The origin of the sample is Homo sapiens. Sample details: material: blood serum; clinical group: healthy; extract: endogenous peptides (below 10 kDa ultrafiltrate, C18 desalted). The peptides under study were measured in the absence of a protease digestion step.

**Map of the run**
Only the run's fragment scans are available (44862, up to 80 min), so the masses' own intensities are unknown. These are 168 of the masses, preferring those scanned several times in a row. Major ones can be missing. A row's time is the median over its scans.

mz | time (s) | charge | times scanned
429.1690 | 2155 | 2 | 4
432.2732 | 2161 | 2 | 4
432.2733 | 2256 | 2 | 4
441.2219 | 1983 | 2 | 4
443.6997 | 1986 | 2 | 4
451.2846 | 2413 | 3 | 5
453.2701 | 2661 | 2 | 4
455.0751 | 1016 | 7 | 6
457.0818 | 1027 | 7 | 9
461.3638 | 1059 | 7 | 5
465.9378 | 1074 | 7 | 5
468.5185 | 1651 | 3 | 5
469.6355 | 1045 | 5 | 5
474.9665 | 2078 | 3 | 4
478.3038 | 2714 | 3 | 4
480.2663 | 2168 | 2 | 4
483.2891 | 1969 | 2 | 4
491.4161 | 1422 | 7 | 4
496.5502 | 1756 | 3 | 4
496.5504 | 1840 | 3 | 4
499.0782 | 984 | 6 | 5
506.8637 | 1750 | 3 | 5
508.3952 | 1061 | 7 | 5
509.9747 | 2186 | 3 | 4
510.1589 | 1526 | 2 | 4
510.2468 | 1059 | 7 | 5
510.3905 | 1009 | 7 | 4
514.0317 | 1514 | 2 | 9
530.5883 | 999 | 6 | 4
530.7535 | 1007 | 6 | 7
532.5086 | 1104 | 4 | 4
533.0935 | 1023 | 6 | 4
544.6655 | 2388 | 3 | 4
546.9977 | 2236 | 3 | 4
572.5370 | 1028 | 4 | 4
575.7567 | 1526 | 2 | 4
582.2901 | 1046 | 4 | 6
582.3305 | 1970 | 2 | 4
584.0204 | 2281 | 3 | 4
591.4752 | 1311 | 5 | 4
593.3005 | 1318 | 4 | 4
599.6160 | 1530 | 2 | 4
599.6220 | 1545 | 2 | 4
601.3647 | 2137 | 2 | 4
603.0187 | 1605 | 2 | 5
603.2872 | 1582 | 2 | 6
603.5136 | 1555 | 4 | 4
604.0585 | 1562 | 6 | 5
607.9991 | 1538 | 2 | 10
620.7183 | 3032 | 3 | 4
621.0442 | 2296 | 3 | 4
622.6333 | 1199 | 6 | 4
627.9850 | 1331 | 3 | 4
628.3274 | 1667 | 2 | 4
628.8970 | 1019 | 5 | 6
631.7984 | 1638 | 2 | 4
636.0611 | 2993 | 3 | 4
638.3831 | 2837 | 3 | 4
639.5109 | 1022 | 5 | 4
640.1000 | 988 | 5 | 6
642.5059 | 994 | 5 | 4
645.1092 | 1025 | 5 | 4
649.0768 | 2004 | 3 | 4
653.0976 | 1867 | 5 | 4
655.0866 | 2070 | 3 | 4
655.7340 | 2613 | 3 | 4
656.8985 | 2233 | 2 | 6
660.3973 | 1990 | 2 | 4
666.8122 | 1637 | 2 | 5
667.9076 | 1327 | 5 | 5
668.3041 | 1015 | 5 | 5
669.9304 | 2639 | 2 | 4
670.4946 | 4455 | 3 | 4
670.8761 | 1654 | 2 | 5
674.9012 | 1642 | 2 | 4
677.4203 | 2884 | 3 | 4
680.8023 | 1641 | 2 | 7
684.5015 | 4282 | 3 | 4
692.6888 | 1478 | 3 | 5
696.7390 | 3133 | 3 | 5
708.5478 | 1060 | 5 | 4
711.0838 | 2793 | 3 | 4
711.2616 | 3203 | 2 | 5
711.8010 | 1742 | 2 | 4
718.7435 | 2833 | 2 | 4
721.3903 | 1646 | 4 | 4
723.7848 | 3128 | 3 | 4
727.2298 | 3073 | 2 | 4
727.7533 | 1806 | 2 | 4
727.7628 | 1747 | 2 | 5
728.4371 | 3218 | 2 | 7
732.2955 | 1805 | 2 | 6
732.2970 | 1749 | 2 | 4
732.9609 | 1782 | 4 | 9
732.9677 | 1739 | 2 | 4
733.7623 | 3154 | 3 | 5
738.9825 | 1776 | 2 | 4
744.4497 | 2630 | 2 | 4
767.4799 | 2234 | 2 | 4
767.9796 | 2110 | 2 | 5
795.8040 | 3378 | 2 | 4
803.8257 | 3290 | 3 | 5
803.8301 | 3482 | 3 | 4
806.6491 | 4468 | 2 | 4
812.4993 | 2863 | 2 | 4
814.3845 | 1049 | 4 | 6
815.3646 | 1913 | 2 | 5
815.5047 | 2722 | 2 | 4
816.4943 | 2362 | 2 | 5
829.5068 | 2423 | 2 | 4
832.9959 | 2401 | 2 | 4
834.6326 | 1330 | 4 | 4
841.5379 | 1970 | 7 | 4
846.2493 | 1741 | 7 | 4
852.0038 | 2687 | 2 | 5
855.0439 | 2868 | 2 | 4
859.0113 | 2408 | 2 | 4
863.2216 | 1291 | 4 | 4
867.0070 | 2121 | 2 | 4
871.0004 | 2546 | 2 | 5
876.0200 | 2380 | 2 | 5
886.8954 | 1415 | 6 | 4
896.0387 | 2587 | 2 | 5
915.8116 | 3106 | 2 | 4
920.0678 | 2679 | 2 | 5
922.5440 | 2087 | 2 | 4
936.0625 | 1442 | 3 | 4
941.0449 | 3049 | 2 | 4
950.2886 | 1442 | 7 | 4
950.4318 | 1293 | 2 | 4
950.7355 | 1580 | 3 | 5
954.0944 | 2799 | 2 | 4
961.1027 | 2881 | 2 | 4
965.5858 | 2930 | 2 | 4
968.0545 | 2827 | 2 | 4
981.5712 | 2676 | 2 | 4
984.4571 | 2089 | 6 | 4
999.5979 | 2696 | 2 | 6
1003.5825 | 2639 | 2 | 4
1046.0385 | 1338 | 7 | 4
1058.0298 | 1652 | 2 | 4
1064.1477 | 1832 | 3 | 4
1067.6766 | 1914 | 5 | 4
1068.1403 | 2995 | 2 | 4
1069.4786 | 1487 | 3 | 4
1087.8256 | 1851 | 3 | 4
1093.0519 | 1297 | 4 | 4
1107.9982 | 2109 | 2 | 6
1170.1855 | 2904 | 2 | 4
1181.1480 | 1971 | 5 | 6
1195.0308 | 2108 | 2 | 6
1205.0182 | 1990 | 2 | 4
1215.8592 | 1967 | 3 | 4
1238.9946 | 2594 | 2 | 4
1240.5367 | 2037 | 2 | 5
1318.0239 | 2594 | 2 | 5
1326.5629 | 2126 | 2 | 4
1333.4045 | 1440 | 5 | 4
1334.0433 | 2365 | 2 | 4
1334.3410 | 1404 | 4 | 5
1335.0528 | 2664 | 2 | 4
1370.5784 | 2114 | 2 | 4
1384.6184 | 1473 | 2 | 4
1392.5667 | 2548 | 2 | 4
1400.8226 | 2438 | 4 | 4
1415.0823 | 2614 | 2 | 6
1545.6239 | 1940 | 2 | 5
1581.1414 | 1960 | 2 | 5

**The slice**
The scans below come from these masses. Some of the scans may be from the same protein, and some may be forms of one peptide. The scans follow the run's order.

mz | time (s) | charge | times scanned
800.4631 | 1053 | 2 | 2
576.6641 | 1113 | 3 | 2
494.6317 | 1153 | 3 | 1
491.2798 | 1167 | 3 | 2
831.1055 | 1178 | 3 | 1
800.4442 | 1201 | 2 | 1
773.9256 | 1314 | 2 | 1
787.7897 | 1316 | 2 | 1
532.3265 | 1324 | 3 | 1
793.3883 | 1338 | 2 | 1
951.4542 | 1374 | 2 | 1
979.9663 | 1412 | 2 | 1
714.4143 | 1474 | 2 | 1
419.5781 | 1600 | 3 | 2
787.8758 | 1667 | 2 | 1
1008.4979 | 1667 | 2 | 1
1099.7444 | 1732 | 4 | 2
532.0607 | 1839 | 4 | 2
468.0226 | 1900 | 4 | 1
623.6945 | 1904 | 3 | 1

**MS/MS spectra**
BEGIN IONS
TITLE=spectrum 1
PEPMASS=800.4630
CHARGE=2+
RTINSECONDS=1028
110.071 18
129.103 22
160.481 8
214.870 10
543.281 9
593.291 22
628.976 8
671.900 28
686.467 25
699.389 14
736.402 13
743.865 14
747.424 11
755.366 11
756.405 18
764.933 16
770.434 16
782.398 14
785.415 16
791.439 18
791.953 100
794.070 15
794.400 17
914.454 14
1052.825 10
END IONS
Annotation: b4 at 543.281; y11²⁺ at 671.900; y6 at 686.467; b11²⁺ at 699.389; y12²⁺ at 736.402; b12-NH3²⁺ at 747.424; b6 at 785.415; parent-NH3²⁺ at 791.953; b7 at 914.454
Possible peptides:
- KERELEEARKKLA (99%)
Protein: Talin-1 (TLN1, Q9Y490) (or a close relative)

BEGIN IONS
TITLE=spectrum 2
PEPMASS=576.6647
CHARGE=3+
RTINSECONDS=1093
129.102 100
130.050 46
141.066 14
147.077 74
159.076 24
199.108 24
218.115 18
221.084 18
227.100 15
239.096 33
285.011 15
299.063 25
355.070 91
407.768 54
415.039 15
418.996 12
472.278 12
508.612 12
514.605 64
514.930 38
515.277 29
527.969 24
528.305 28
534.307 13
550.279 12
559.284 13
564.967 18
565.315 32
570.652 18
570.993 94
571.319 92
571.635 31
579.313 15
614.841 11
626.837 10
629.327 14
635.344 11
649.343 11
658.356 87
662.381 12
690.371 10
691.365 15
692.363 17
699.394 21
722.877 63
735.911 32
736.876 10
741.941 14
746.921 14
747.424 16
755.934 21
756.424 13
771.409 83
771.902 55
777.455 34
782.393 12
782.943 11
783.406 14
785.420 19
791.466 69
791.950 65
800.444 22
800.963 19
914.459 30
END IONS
Against scan 1, this peptide measures about 128.06 Da heavier. Recurring here: that scan's b6, b7 and b11²⁺. Moved by the same mass, divided by the ion's charge: scan 1's y12²⁺ to 800.444 (y13²⁺ here).
Annotation: y1-NH3 at 130.050; y1 at 147.077; y2 at 218.115; y7²⁺ at 407.768; y8²⁺ at 472.278; y9-NH3²⁺ at 528.305; parent-H2O³⁺ at 570.652; parent-NH3³⁺ at 570.993; b10-NH3²⁺ at 626.837; b10²⁺ at 635.344; b11²⁺ at 699.394; y12²⁺ at 735.911; b12-H2O²⁺ at 746.921; b12-NH3²⁺ at 747.424; b12²⁺ at 755.934; b13-NH3²⁺ at 782.943; b6 at 785.420; b13²⁺ at 791.466; y13²⁺ at 800.444; b7 at 914.459
Possible peptides:
- KERELEEARKKLAQ (99%)
Protein: Talin-1 (TLN1, Q9Y490) (or a close relative)

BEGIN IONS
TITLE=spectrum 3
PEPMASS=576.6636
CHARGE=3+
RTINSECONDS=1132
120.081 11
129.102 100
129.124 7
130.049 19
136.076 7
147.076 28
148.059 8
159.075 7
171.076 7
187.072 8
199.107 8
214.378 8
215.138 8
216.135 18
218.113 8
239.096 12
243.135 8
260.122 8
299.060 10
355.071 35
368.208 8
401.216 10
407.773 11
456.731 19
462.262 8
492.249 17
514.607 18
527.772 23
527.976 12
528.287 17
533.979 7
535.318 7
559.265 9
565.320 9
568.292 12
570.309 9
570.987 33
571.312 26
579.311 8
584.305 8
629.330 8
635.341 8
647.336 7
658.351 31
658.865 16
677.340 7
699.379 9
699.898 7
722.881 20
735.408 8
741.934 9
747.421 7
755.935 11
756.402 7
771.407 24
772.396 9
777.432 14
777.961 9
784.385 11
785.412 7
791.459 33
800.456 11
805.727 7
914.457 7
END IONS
Same precursor as scan 2. Shared peaks include scan 2's b7, b10²⁺, b12²⁺, b13²⁺, y1, y2, y7²⁺ and y13²⁺.
Annotation: y1-NH3 at 130.049; y1 at 147.076; y2 at 218.113; y7²⁺ at 407.773; y9-NH3²⁺ at 528.287; parent-NH3³⁺ at 570.987; b9²⁺ at 571.312; b10²⁺ at 635.341; b12-NH3²⁺ at 747.421; b12²⁺ at 755.935; b6 at 785.412; b13²⁺ at 791.459; y13²⁺ at 800.456; b7 at 914.457
Possible peptides:
- KERELEEARKKLAQ (99%)
Protein: Talin-1 (TLN1, Q9Y490) (or a close relative)

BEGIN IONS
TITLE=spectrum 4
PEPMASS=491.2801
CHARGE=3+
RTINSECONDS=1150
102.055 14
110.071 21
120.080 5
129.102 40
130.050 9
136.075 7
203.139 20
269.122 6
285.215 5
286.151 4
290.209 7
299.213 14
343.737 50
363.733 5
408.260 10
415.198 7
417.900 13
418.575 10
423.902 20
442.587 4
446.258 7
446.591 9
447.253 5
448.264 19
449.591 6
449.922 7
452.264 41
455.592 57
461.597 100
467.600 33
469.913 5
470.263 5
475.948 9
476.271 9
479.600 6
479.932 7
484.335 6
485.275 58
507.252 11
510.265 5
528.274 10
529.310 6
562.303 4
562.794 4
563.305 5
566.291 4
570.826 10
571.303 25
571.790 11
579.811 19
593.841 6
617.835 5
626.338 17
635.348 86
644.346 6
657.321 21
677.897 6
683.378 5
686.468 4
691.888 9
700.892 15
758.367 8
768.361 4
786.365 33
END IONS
Relative to scan 1, this peptide measures about 128.09 Da lighter. Shared peaks include that scan's y6. Shifted by that mass, divided by the ion's charge: scan 1's b4 to 415.198 (b3 here), b6 to 657.321 (b5 here), b7 to 786.365 (b6 here), b11²⁺ to 635.348 (b10²⁺ here).
Annotation: a1 at 102.055; y2 at 203.139; b2-NH3 at 269.122; b2 at 286.151; y6²⁺ at 343.737; y7²⁺ at 408.260; b3 at 415.198; y11³⁺ at 448.264; int. ARKK at 484.335; parent-H2O³⁺ at 485.275; b8²⁺ at 507.252; b4-H2O at 510.265; b4 at 528.274; b9-H2O²⁺ at 562.303; b9-NH3²⁺ at 562.794; b9²⁺ at 571.303; y10²⁺ at 593.841; b10-H2O²⁺ at 626.338; b10²⁺ at 635.348; b5 at 657.321; b11-NH3²⁺ at 683.378; y6 at 686.468; b11²⁺ at 691.888; a6 at 758.367; b6-H2O at 768.361; b6 at 786.365
Possible peptides:
- ERELEEARKKLA (99%)
Protein: Talin-1 (TLN1, Q9Y490) (or a close relative)

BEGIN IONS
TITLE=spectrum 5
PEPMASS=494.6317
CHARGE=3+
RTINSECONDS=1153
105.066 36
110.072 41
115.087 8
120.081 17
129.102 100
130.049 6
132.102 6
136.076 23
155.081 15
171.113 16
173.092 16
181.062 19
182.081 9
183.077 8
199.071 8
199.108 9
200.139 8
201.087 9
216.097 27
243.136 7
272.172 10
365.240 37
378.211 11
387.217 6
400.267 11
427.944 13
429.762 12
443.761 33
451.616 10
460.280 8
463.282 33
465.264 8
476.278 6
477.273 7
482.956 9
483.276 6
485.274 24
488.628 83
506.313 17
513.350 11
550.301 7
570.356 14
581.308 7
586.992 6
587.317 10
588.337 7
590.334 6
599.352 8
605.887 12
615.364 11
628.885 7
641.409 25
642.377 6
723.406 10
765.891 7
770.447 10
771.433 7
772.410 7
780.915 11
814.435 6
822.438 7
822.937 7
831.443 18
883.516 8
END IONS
Annotation: a2 at 173.092; b2-H2O at 183.077; b2 at 201.087; y2 at 272.172; y3 at 400.267; y12³⁺ at 451.616; b9²⁺ at 485.274; parent-H2O³⁺ at 488.628; y8²⁺ at 506.313; y4 at 513.350; b6 at 599.352; y10²⁺ at 605.887; y5 at 641.409; y6 at 770.447
Possible peptides:
- EAAAKKLEQLKPR (99%)
Protein: Talin-1 (TLN1, Q9Y490) (or a close relative)

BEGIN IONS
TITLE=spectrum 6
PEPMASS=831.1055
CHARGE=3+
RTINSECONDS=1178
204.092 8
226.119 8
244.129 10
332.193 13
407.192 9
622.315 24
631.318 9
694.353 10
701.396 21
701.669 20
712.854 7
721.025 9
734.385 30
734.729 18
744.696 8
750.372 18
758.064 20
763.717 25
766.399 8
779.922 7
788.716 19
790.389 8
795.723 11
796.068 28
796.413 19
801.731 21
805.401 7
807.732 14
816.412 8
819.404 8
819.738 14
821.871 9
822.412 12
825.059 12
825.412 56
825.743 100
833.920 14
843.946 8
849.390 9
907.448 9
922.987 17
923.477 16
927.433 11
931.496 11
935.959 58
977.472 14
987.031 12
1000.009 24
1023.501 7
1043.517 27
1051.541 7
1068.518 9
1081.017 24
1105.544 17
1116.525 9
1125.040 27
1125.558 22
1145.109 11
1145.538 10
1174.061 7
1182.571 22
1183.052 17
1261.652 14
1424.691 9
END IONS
Annotation: b6 at 631.318; b14²⁺ at 779.922; y8 at 805.401; b15²⁺ at 843.946; b17²⁺ at 922.987; b18²⁺ at 987.031; b19²⁺ at 1051.541
Possible peptides:
- SARTTNPTAKRQFVQSAKEVANS (90%)
Protein: Talin-1 (TLN1, Q9Y490)

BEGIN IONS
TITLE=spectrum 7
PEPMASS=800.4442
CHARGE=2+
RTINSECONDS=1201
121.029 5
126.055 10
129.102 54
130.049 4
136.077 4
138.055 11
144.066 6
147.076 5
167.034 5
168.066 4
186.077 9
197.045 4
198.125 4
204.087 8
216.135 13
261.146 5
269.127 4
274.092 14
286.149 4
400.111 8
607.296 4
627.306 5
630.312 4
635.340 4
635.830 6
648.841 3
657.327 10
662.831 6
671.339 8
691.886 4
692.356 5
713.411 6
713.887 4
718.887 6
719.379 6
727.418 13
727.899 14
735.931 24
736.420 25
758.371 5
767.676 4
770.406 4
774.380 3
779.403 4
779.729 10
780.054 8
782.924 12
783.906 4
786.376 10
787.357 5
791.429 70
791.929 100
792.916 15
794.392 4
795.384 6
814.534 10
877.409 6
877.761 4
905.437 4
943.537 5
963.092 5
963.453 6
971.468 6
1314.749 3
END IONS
Against scan 4, this peptide measures about 128.06 Da heavier. Shared peaks include that scan's b2, b5, b6, b10²⁺ and b11²⁺. Shifted by that mass: that scan's y6 to 814.534 (y7 here).
Annotation: y1-NH3 at 130.049; y1 at 147.076; b2-NH3 at 269.127; b2 at 286.149; b10²⁺ at 635.340; b5 at 657.327; b11²⁺ at 691.886; b12-NH3²⁺ at 718.887; b12²⁺ at 727.418; y12²⁺ at 735.931; a6 at 758.371; b6 at 786.376; parent-H2O²⁺ at 791.429; parent-NH3²⁺ at 791.929; y7 at 814.534; y11 at 1314.749
Possible peptides:
- ERELEEARKKLAQ (99%)
Protein: Talin-1 (TLN1, Q9Y490) (or a close relative)

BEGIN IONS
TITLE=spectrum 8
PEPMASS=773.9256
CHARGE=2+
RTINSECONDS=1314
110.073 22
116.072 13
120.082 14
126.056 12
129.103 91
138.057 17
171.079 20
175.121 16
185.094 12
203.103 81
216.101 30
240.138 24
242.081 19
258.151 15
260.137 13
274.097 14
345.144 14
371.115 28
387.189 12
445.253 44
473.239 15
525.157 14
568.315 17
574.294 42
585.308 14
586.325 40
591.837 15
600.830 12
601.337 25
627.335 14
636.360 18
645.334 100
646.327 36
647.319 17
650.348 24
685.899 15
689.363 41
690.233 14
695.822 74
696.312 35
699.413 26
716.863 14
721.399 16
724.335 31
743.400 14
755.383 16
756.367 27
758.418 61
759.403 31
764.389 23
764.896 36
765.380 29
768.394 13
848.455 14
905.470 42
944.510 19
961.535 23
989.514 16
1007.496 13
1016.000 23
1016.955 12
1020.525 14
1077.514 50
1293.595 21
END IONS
Annotation: b2 at 216.101; b3 at 345.144; b4 at 473.239; b5-H2O at 568.315; b5 at 586.325; b11-H2O²⁺ at 591.837; b11²⁺ at 600.830; b13²⁺ at 685.899; b6 at 699.413; b14²⁺ at 721.399; y8-H2O at 743.400; y9 at 848.455; b9 at 944.510; y10 at 961.535
Possible peptides:
- SQEKLISSAKQVAAS (99%)
Protein: Talin-1 (TLN1, Q9Y490)

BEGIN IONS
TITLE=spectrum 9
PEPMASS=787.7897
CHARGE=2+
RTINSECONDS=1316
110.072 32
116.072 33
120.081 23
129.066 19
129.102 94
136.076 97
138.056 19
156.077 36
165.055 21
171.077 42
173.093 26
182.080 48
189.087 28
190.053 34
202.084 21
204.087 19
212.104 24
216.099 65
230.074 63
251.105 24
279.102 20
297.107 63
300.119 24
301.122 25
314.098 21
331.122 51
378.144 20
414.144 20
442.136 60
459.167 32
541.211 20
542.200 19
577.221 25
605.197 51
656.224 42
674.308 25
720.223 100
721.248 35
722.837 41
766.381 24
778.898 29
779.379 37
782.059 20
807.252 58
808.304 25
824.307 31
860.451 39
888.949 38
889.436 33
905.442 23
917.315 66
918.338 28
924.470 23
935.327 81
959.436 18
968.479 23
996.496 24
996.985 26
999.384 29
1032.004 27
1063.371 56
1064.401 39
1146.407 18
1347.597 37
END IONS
Annotation: imm(H) at 110.072; imm(Y) at 136.076; y1 at 182.080; b1 at 190.053; y2-H2O at 279.102; y2 at 297.107; int. DSQ at 331.122; a3 at 414.144; b3 at 442.136; b4 at 605.197; b5-CH4SO at 656.224; b5 at 720.223; b6 at 807.252; b7-H2O at 917.315; b7 at 935.327; b8 at 1063.371; b9-H2O at 1146.407
Possible peptides:
- [Acetyl]-M[Oxidation]DHYDSQQTNDY (98%)
Protein: Alpha-actinin-1 (ACTN1, P12814)

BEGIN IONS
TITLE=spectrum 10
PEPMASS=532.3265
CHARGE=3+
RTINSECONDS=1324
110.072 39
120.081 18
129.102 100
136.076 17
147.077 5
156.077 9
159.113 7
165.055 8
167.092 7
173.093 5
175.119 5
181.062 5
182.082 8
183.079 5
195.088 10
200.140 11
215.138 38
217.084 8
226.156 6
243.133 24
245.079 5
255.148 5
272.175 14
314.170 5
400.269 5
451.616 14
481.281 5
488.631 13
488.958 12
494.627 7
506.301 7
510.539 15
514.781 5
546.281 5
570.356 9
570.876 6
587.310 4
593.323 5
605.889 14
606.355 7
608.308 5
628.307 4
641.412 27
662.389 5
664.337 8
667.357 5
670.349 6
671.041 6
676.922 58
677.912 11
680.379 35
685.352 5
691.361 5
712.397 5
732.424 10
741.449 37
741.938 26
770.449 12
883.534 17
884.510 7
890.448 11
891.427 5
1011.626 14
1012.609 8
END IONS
Against scan 5, the neutral mass is about 113.08 Da heavier. Shared peaks include that scan's y2, y3, y5, y6, y10²⁺ and y12³⁺. Shifted by that mass: that scan's b2 to 314.170 (b3 here).
Annotation: y1 at 175.119; a2 at 215.138; b2 at 243.133; y2-NH3 at 255.148; y2 at 272.175; b3 at 314.170; y3 at 400.269; y12³⁺ at 451.616; y9²⁺ at 570.356; y10²⁺ at 605.889; y5 at 641.412; y12²⁺ at 676.922; y13²⁺ at 741.449; y6 at 770.449; y7 at 883.534; y8 at 1011.626
Possible peptides:
- IEAAAKKLEQLKPR (99%)
Protein: Talin-1 (TLN1, Q9Y490) (or a close relative)

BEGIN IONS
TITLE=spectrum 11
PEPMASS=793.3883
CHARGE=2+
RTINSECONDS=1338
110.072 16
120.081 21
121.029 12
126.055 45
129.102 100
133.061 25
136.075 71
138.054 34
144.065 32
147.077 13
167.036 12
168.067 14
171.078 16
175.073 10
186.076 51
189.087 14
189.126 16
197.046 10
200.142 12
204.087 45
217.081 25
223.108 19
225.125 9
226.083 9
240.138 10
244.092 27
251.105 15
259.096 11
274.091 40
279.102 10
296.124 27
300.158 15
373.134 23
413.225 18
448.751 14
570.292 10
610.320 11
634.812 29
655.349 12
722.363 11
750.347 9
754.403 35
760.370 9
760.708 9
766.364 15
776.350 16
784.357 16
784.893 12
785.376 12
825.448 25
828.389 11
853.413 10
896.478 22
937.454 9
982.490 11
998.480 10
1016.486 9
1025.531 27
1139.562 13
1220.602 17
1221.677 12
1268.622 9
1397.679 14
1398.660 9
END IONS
Annotation: a2 at 189.087; y2 at 189.126; b2 at 217.081; y3-H2O at 300.158; int. ENE at 373.134; b9²⁺ at 413.225; b10²⁺ at 448.751; b12²⁺ at 570.292; b13²⁺ at 634.812; b7 at 655.349; b8 at 754.403; b9 at 825.448; b10 at 896.478; b11 at 1025.531; b12 at 1139.562; b13 at 1268.622; b14 at 1397.679
Possible peptides:
- SEAKPAAVAAENEEIG (99%)
Protein: Talin-1 (TLN1, Q9Y490)

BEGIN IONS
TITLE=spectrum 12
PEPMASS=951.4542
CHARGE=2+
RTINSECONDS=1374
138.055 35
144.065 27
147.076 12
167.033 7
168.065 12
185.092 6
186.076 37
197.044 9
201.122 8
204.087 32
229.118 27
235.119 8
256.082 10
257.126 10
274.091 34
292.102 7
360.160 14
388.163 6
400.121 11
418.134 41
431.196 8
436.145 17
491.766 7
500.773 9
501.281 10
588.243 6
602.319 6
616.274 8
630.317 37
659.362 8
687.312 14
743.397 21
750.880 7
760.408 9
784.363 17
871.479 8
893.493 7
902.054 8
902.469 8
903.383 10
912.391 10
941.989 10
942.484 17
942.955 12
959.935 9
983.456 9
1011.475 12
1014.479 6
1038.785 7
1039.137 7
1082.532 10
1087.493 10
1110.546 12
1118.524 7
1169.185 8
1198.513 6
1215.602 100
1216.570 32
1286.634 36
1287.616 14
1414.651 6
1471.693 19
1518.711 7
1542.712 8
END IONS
Annotation: a2 at 201.122; b2 at 229.118; int. AGQ at 257.126; b3 at 360.160; int. MAGQ at 388.163; b4 at 431.196; b6 at 616.274; b7 at 687.312; b8 at 784.363; parent-NH3²⁺ at 942.955; y9-NH3 at 1014.479; y10 at 1118.524; y11 at 1215.602; y12 at 1286.634; y14 at 1471.693
Possible peptides:
- VEMAGQAPSQEDRAQVVS (90%)
Protein: Talin-1 (TLN1, Q9Y490)

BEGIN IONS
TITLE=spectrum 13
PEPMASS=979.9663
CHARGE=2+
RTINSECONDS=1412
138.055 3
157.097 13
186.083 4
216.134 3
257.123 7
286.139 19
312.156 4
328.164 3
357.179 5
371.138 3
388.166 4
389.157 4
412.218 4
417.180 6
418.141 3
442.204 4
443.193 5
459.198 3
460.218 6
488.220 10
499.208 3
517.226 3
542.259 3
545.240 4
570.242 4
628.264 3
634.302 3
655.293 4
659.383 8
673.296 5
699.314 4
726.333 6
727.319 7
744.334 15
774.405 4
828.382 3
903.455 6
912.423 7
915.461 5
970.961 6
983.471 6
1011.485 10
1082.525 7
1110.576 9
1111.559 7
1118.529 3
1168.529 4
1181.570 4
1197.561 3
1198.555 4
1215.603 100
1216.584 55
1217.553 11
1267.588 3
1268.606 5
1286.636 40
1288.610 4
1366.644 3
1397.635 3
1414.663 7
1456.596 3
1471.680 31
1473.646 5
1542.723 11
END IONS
Compared with scan 12, this peptide measures about 57.02 Da heavier. Recurring here: that scan's y10, y11 and y12. Shifted by that mass: that scan's b2 to 286.139 (b3 here), b3 to 417.180 (b4 here), b4 to 488.220 (b5 here), b6 to 673.296 (b7 here), b7 to 744.334 (b8 here).
Annotation: b2 at 157.097; int. AGQ at 257.123; b3 at 286.139; int. AGQA at 328.164; int. MAGQ at 388.166; b4 at 417.180; b5 at 488.220; b6 at 545.240; b7-H2O at 655.293; y6 at 659.383; b7 at 673.296; b8-H2O at 726.333; b8-NH3 at 727.319; b8 at 744.334; y7 at 774.405; b16²⁺ at 828.382; y8 at 903.455; parent-H2O²⁺ at 970.961; y10 at 1118.529; y11-NH3 at 1198.555; y11 at 1215.603; y12-H2O at 1268.606; y12 at 1286.636
Possible peptides:
- GVEMAGQAPSQEDRAQVVS (99%)
Protein: Talin-1 (TLN1, Q9Y490)

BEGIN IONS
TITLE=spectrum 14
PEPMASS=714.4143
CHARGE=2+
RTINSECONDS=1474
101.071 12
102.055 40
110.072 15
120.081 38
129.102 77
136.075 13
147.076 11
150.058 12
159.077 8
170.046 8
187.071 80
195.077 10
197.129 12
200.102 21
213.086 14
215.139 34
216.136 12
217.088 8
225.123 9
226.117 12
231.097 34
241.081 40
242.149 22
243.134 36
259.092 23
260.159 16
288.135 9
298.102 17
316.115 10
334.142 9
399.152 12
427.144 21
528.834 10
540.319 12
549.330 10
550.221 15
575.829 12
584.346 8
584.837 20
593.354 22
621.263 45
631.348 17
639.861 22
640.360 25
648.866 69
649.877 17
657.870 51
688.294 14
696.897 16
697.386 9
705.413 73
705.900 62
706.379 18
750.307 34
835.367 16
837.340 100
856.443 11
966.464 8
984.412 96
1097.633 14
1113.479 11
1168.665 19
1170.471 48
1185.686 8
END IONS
Annotation: imm(Q) at 101.071; a1 at 102.055; a2 at 215.139; b2-H2O at 225.123; y2-H2O at 242.149; b2 at 243.134; y2 at 260.159; y9²⁺ at 528.834; b9-H2O²⁺ at 540.319; b9²⁺ at 549.330; b10-H2O²⁺ at 575.829; y10-H2O²⁺ at 584.346; b10²⁺ at 584.837; y10²⁺ at 593.354; b11-H2O²⁺ at 639.861; b11-NH3²⁺ at 640.360; b11²⁺ at 648.866; parent-H2O²⁺ at 705.413; parent-NH3²⁺ at 705.900; b7 at 856.443; b9 at 1097.633; b10 at 1168.665; y10 at 1185.686
Possible peptides:
- ELEEARKKLAQI (95%)
Protein: Talin-1 (TLN1, Q9Y490) (or a close relative)
Probably mixed in: EEGEFSEAREDM/2 at m/z 714.78, with y1 at 150.058; b2 at 259.092; b3 at 316.115; y5 at 621.263; y6 at 750.307; y7 at 837.340; y8 at 984.412; y10 at 1170.471

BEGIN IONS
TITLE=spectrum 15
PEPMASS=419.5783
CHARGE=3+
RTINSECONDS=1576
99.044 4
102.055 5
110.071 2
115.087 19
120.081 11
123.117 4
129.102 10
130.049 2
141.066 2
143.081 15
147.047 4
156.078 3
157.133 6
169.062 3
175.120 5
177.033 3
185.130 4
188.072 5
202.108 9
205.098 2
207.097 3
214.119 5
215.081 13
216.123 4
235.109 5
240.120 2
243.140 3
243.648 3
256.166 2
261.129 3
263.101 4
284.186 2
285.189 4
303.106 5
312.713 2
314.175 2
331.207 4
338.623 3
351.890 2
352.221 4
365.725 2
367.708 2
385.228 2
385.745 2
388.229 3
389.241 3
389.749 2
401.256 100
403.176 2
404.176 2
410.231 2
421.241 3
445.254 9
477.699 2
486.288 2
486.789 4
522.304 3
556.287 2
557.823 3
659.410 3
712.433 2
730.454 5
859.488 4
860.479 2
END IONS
Annotation: imm(E) at 102.055; a2 at 115.087; y1-H2O at 130.049; b2 at 143.081; b3 at 214.119; int. AAI at 256.166; y7²⁺ at 365.725; y3 at 389.241; y8-H2O²⁺ at 421.241; y9²⁺ at 486.789; y10²⁺ at 522.304; y11²⁺ at 557.823; y6 at 659.410; y7-H2O at 712.433; y7 at 730.454; y8 at 859.488
Possible peptides:
- AAAAIEAAAKKLE (99%)
Protein: Talin-1 (TLN1, Q9Y490)

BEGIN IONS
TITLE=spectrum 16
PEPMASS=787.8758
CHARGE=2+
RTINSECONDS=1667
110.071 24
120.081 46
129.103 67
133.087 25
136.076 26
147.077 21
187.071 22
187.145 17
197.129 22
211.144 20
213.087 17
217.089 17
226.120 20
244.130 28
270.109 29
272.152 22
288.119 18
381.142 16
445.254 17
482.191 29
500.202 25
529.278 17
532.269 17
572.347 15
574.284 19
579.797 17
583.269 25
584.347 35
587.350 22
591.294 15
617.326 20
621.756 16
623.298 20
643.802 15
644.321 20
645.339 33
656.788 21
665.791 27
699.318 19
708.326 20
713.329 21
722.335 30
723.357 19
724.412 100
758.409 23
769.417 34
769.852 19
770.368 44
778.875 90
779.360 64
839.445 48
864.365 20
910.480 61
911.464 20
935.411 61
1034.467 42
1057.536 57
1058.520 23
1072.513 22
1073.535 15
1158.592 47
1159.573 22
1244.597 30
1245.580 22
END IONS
Annotation: imm(H) at 110.071; imm(F) at 120.081; b2 at 187.071; b3-H2O at 270.109; b3 at 288.119; b5-H2O at 500.202; y9²⁺ at 529.278; y10²⁺ at 579.797; y5 at 587.350; y11²⁺ at 644.321; b12-H2O²⁺ at 656.788; b12²⁺ at 665.791; b13-H2O²⁺ at 713.329; b13²⁺ at 722.335; y13²⁺ at 723.357; y6 at 724.412; parent-H2O²⁺ at 778.875; parent-NH3²⁺ at 779.360; y7 at 839.445; y8 at 910.480; y9 at 1057.536; y10 at 1158.592
Possible peptides:
- EGTETFADHREGIL (99%)
Protein: Talin-1 (TLN1, Q9Y490)

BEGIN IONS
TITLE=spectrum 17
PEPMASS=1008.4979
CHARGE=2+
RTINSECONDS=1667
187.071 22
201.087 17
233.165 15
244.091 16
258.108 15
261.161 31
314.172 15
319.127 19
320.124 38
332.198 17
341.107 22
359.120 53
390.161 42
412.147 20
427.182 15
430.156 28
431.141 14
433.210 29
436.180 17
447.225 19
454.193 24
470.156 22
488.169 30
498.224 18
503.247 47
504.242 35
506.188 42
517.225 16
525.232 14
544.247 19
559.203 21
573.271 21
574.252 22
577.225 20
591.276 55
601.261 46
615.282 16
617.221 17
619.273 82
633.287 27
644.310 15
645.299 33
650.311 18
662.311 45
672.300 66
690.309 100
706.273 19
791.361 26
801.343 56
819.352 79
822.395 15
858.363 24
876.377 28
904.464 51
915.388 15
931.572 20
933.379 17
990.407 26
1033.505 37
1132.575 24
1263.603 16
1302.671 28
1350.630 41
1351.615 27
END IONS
Annotation: y2-NH3 at 187.071; y8 at 904.464; y9 at 1033.505; y10 at 1132.575; y12 at 1302.671
Possible peptides:
- NSQAGQQGLVEPTQFARAN (60%)
Protein: Talin-1 (TLN1, Q9Y490), if the peptide is right

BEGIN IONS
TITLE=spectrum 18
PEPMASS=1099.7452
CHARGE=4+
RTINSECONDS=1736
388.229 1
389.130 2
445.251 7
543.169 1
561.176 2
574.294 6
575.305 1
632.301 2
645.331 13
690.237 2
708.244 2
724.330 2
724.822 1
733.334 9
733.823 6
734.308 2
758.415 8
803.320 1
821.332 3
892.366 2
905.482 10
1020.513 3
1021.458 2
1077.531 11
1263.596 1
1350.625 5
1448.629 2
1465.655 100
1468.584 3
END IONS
Annotation: nothing assigned
Possible peptides: unidentified

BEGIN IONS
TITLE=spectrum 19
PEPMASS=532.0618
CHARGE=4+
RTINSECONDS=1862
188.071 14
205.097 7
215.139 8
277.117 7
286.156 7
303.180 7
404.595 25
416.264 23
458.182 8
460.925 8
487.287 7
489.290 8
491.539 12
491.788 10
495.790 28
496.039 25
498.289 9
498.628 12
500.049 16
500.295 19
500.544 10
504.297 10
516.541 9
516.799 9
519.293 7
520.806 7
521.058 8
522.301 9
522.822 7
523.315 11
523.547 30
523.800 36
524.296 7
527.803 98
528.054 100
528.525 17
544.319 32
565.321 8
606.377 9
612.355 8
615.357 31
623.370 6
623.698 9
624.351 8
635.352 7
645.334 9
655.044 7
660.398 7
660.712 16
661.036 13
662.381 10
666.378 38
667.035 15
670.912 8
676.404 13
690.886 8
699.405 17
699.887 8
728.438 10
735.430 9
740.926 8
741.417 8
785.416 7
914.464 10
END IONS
Compared with scan 2, this peptide measures about 397.25 Da heavier. The peaks in common include that scan's b6, b7, b10²⁺ and b11²⁺. Shifted by that mass, divided by the ion's charge: scan 2's y1 to 544.319 (y4 here), y2 to 615.357 (y5 here), y7²⁺ to 606.377 (y10²⁺ here), y8²⁺ to 670.912 (y11²⁺ here).
Annotation: y2-NH3 at 286.156; y2 at 303.180; y10³⁺ at 404.595; y3 at 416.264; b12³⁺ at 504.297; parent-NH3⁴⁺ at 527.803; parent-NH3⁴⁺ 13C at 528.054; y4 at 544.319; y10²⁺ at 606.377; y5 at 615.357; y15³⁺ at 623.370; b10²⁺ at 635.352; b16³⁺ at 660.398; y16³⁺ at 666.378; y11²⁺ at 670.912; b11-NH3²⁺ at 690.886; b11²⁺ at 699.405; y6 at 728.438; y12²⁺ at 735.430; b6 at 785.416; b7 at 914.464
Possible peptides:
- KERELEEARKKLAQIRQ (99%)
Protein: Talin-1 (TLN1, Q9Y490) (or a close relative)

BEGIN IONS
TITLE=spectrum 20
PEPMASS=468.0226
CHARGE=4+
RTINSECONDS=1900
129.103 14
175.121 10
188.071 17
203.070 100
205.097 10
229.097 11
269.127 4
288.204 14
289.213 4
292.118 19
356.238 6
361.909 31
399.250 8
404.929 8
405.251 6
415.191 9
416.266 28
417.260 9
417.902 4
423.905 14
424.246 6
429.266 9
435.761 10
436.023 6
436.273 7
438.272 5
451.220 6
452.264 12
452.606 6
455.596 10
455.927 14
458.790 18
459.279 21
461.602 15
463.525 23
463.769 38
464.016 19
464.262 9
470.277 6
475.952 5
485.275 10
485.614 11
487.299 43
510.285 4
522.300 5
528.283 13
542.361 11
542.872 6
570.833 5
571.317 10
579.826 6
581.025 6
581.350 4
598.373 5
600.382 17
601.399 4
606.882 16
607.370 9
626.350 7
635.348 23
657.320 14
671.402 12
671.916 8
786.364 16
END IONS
Compared with scan 7, the neutral mass is about 269.19 Da heavier. The peaks in common include scan 7's b5, b6 and b10²⁺. Moved by the same mass: that scan's y1 to 416.266 (y3 here).
Annotation: y1 at 175.121; b2-NH3 at 269.127; y2 at 288.204; int. ARK at 356.238; y9³⁺ at 361.909; y10³⁺ at 404.929; b3 at 415.191; y3 at 416.266; b10³⁺ at 423.905; y14⁴⁺ at 435.761; b11³⁺ at 461.602; parent-H2O⁴⁺ at 463.525; parent-NH3⁴⁺ at 463.769; parent-NH3⁴⁺ 13C at 464.016; parent-NH3⁴⁺ 13C2 at 464.262; y4-NH3 at 470.277; b12³⁺ at 485.275; y4 at 487.299; b4 at 528.283; y9²⁺ at 542.361; y10-NH3²⁺ at 598.373; y5 at 600.382; y10²⁺ at 606.882; b10-H2O²⁺ at 626.350; b10²⁺ at 635.348; b5 at 657.320; y11²⁺ at 671.402; b6 at 786.364
Possible peptides:
- ERELEEARKKLAQIR (99%)
Protein: Talin-1 (TLN1, Q9Y490) (or a close relative)

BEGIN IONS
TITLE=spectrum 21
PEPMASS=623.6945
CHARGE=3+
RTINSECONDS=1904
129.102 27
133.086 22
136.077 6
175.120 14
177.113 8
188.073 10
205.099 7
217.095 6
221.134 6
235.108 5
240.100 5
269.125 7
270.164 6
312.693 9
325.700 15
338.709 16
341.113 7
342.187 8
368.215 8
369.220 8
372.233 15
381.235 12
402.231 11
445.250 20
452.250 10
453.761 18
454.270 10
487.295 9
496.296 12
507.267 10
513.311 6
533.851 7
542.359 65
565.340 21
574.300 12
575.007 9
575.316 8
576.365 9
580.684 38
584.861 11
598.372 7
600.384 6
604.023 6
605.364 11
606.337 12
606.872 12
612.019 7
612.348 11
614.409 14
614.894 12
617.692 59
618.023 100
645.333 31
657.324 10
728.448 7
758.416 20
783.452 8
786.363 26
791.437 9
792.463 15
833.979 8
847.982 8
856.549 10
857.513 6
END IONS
The same neutral mass as scan 20, in a different charge state and at about the same time. Shared peaks include that scan's b5, b6, y1, y4, y5, y9²⁺ and y10²⁺.
Annotation: y1 at 175.120; b2-NH3 at 269.125; y4 at 487.295; y9-NH3²⁺ at 533.851; y9²⁺ at 542.359; y14³⁺ at 580.684; y10-NH3²⁺ at 598.372; y5 at 600.384; y10²⁺ at 606.872; parent-H2O³⁺ at 617.692; parent-NH3³⁺ at 618.023; b5 at 657.324; y13-H2O²⁺ at 783.452; b6 at 786.363; b13²⁺ at 791.437; y13²⁺ at 792.463; b14²⁺ at 847.982
Possible peptides:
- ERELEEARKKLAQIR (99%)
Protein: Talin-1 (TLN1, Q9Y490) (or a close relative)

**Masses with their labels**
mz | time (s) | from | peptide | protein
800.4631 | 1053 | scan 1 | KERELEEARKKLA | TLN1 (or a close relative)
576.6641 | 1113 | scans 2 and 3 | KERELEEARKKLAQ | TLN1 (or a close relative)
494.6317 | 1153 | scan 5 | EAAAKKLEQLKPR | TLN1 (or a close relative)
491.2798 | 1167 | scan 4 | ERELEEARKKLA | TLN1 (or a close relative)
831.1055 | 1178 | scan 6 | SARTTNPTAKRQFVQSAKEVANS | TLN1
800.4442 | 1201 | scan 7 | ERELEEARKKLAQ | TLN1 (or a close relative)
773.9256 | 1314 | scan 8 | SQEKLISSAKQVAAS | TLN1
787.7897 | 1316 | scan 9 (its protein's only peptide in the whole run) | [Acetyl]-M[Oxidation]DHYDSQQTNDY | ACTN1 (rests on one peptide)
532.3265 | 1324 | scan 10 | IEAAAKKLEQLKPR | TLN1 (or a close relative)
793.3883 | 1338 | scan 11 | SEAKPAAVAAENEEIG | TLN1
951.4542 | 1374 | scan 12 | VEMAGQAPSQEDRAQVVS | TLN1
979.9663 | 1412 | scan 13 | GVEMAGQAPSQEDRAQVVS | TLN1
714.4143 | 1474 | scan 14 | ELEEARKKLAQI | TLN1 (or a close relative)
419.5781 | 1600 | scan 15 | AAAAIEAAAKKLE | TLN1
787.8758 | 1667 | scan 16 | EGTETFADHREGIL | TLN1
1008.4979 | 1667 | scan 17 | NSQAGQQGLVEPTQFARAN (uncertain) | TLN1, if the peptide is right
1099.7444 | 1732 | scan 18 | unassigned | -
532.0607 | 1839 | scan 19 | KERELEEARKKLAQIRQ | TLN1 (or a close relative)
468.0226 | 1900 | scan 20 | ERELEEARKKLAQIR | TLN1 (or a close relative)
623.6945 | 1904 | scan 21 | ERELEEARKKLAQIR | TLN1 (or a close relative)

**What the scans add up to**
- Scans 1, 2, 3, 4, 5, 6, 7, 8, 10, 11, 12, 13, 14, 15, 16, 19, 20 and 21: 16 peptides of Talin-1 (TLN1, Q9Y490). These scans cover residues 1285-1303, 1513-1535, 1898-1913, 2007-2020, 2312-2329, 2420-2434 and 2511-2527 of its 2541 residues. 9 of the peptides could also come from a close relative. Scan 17 may belong here too.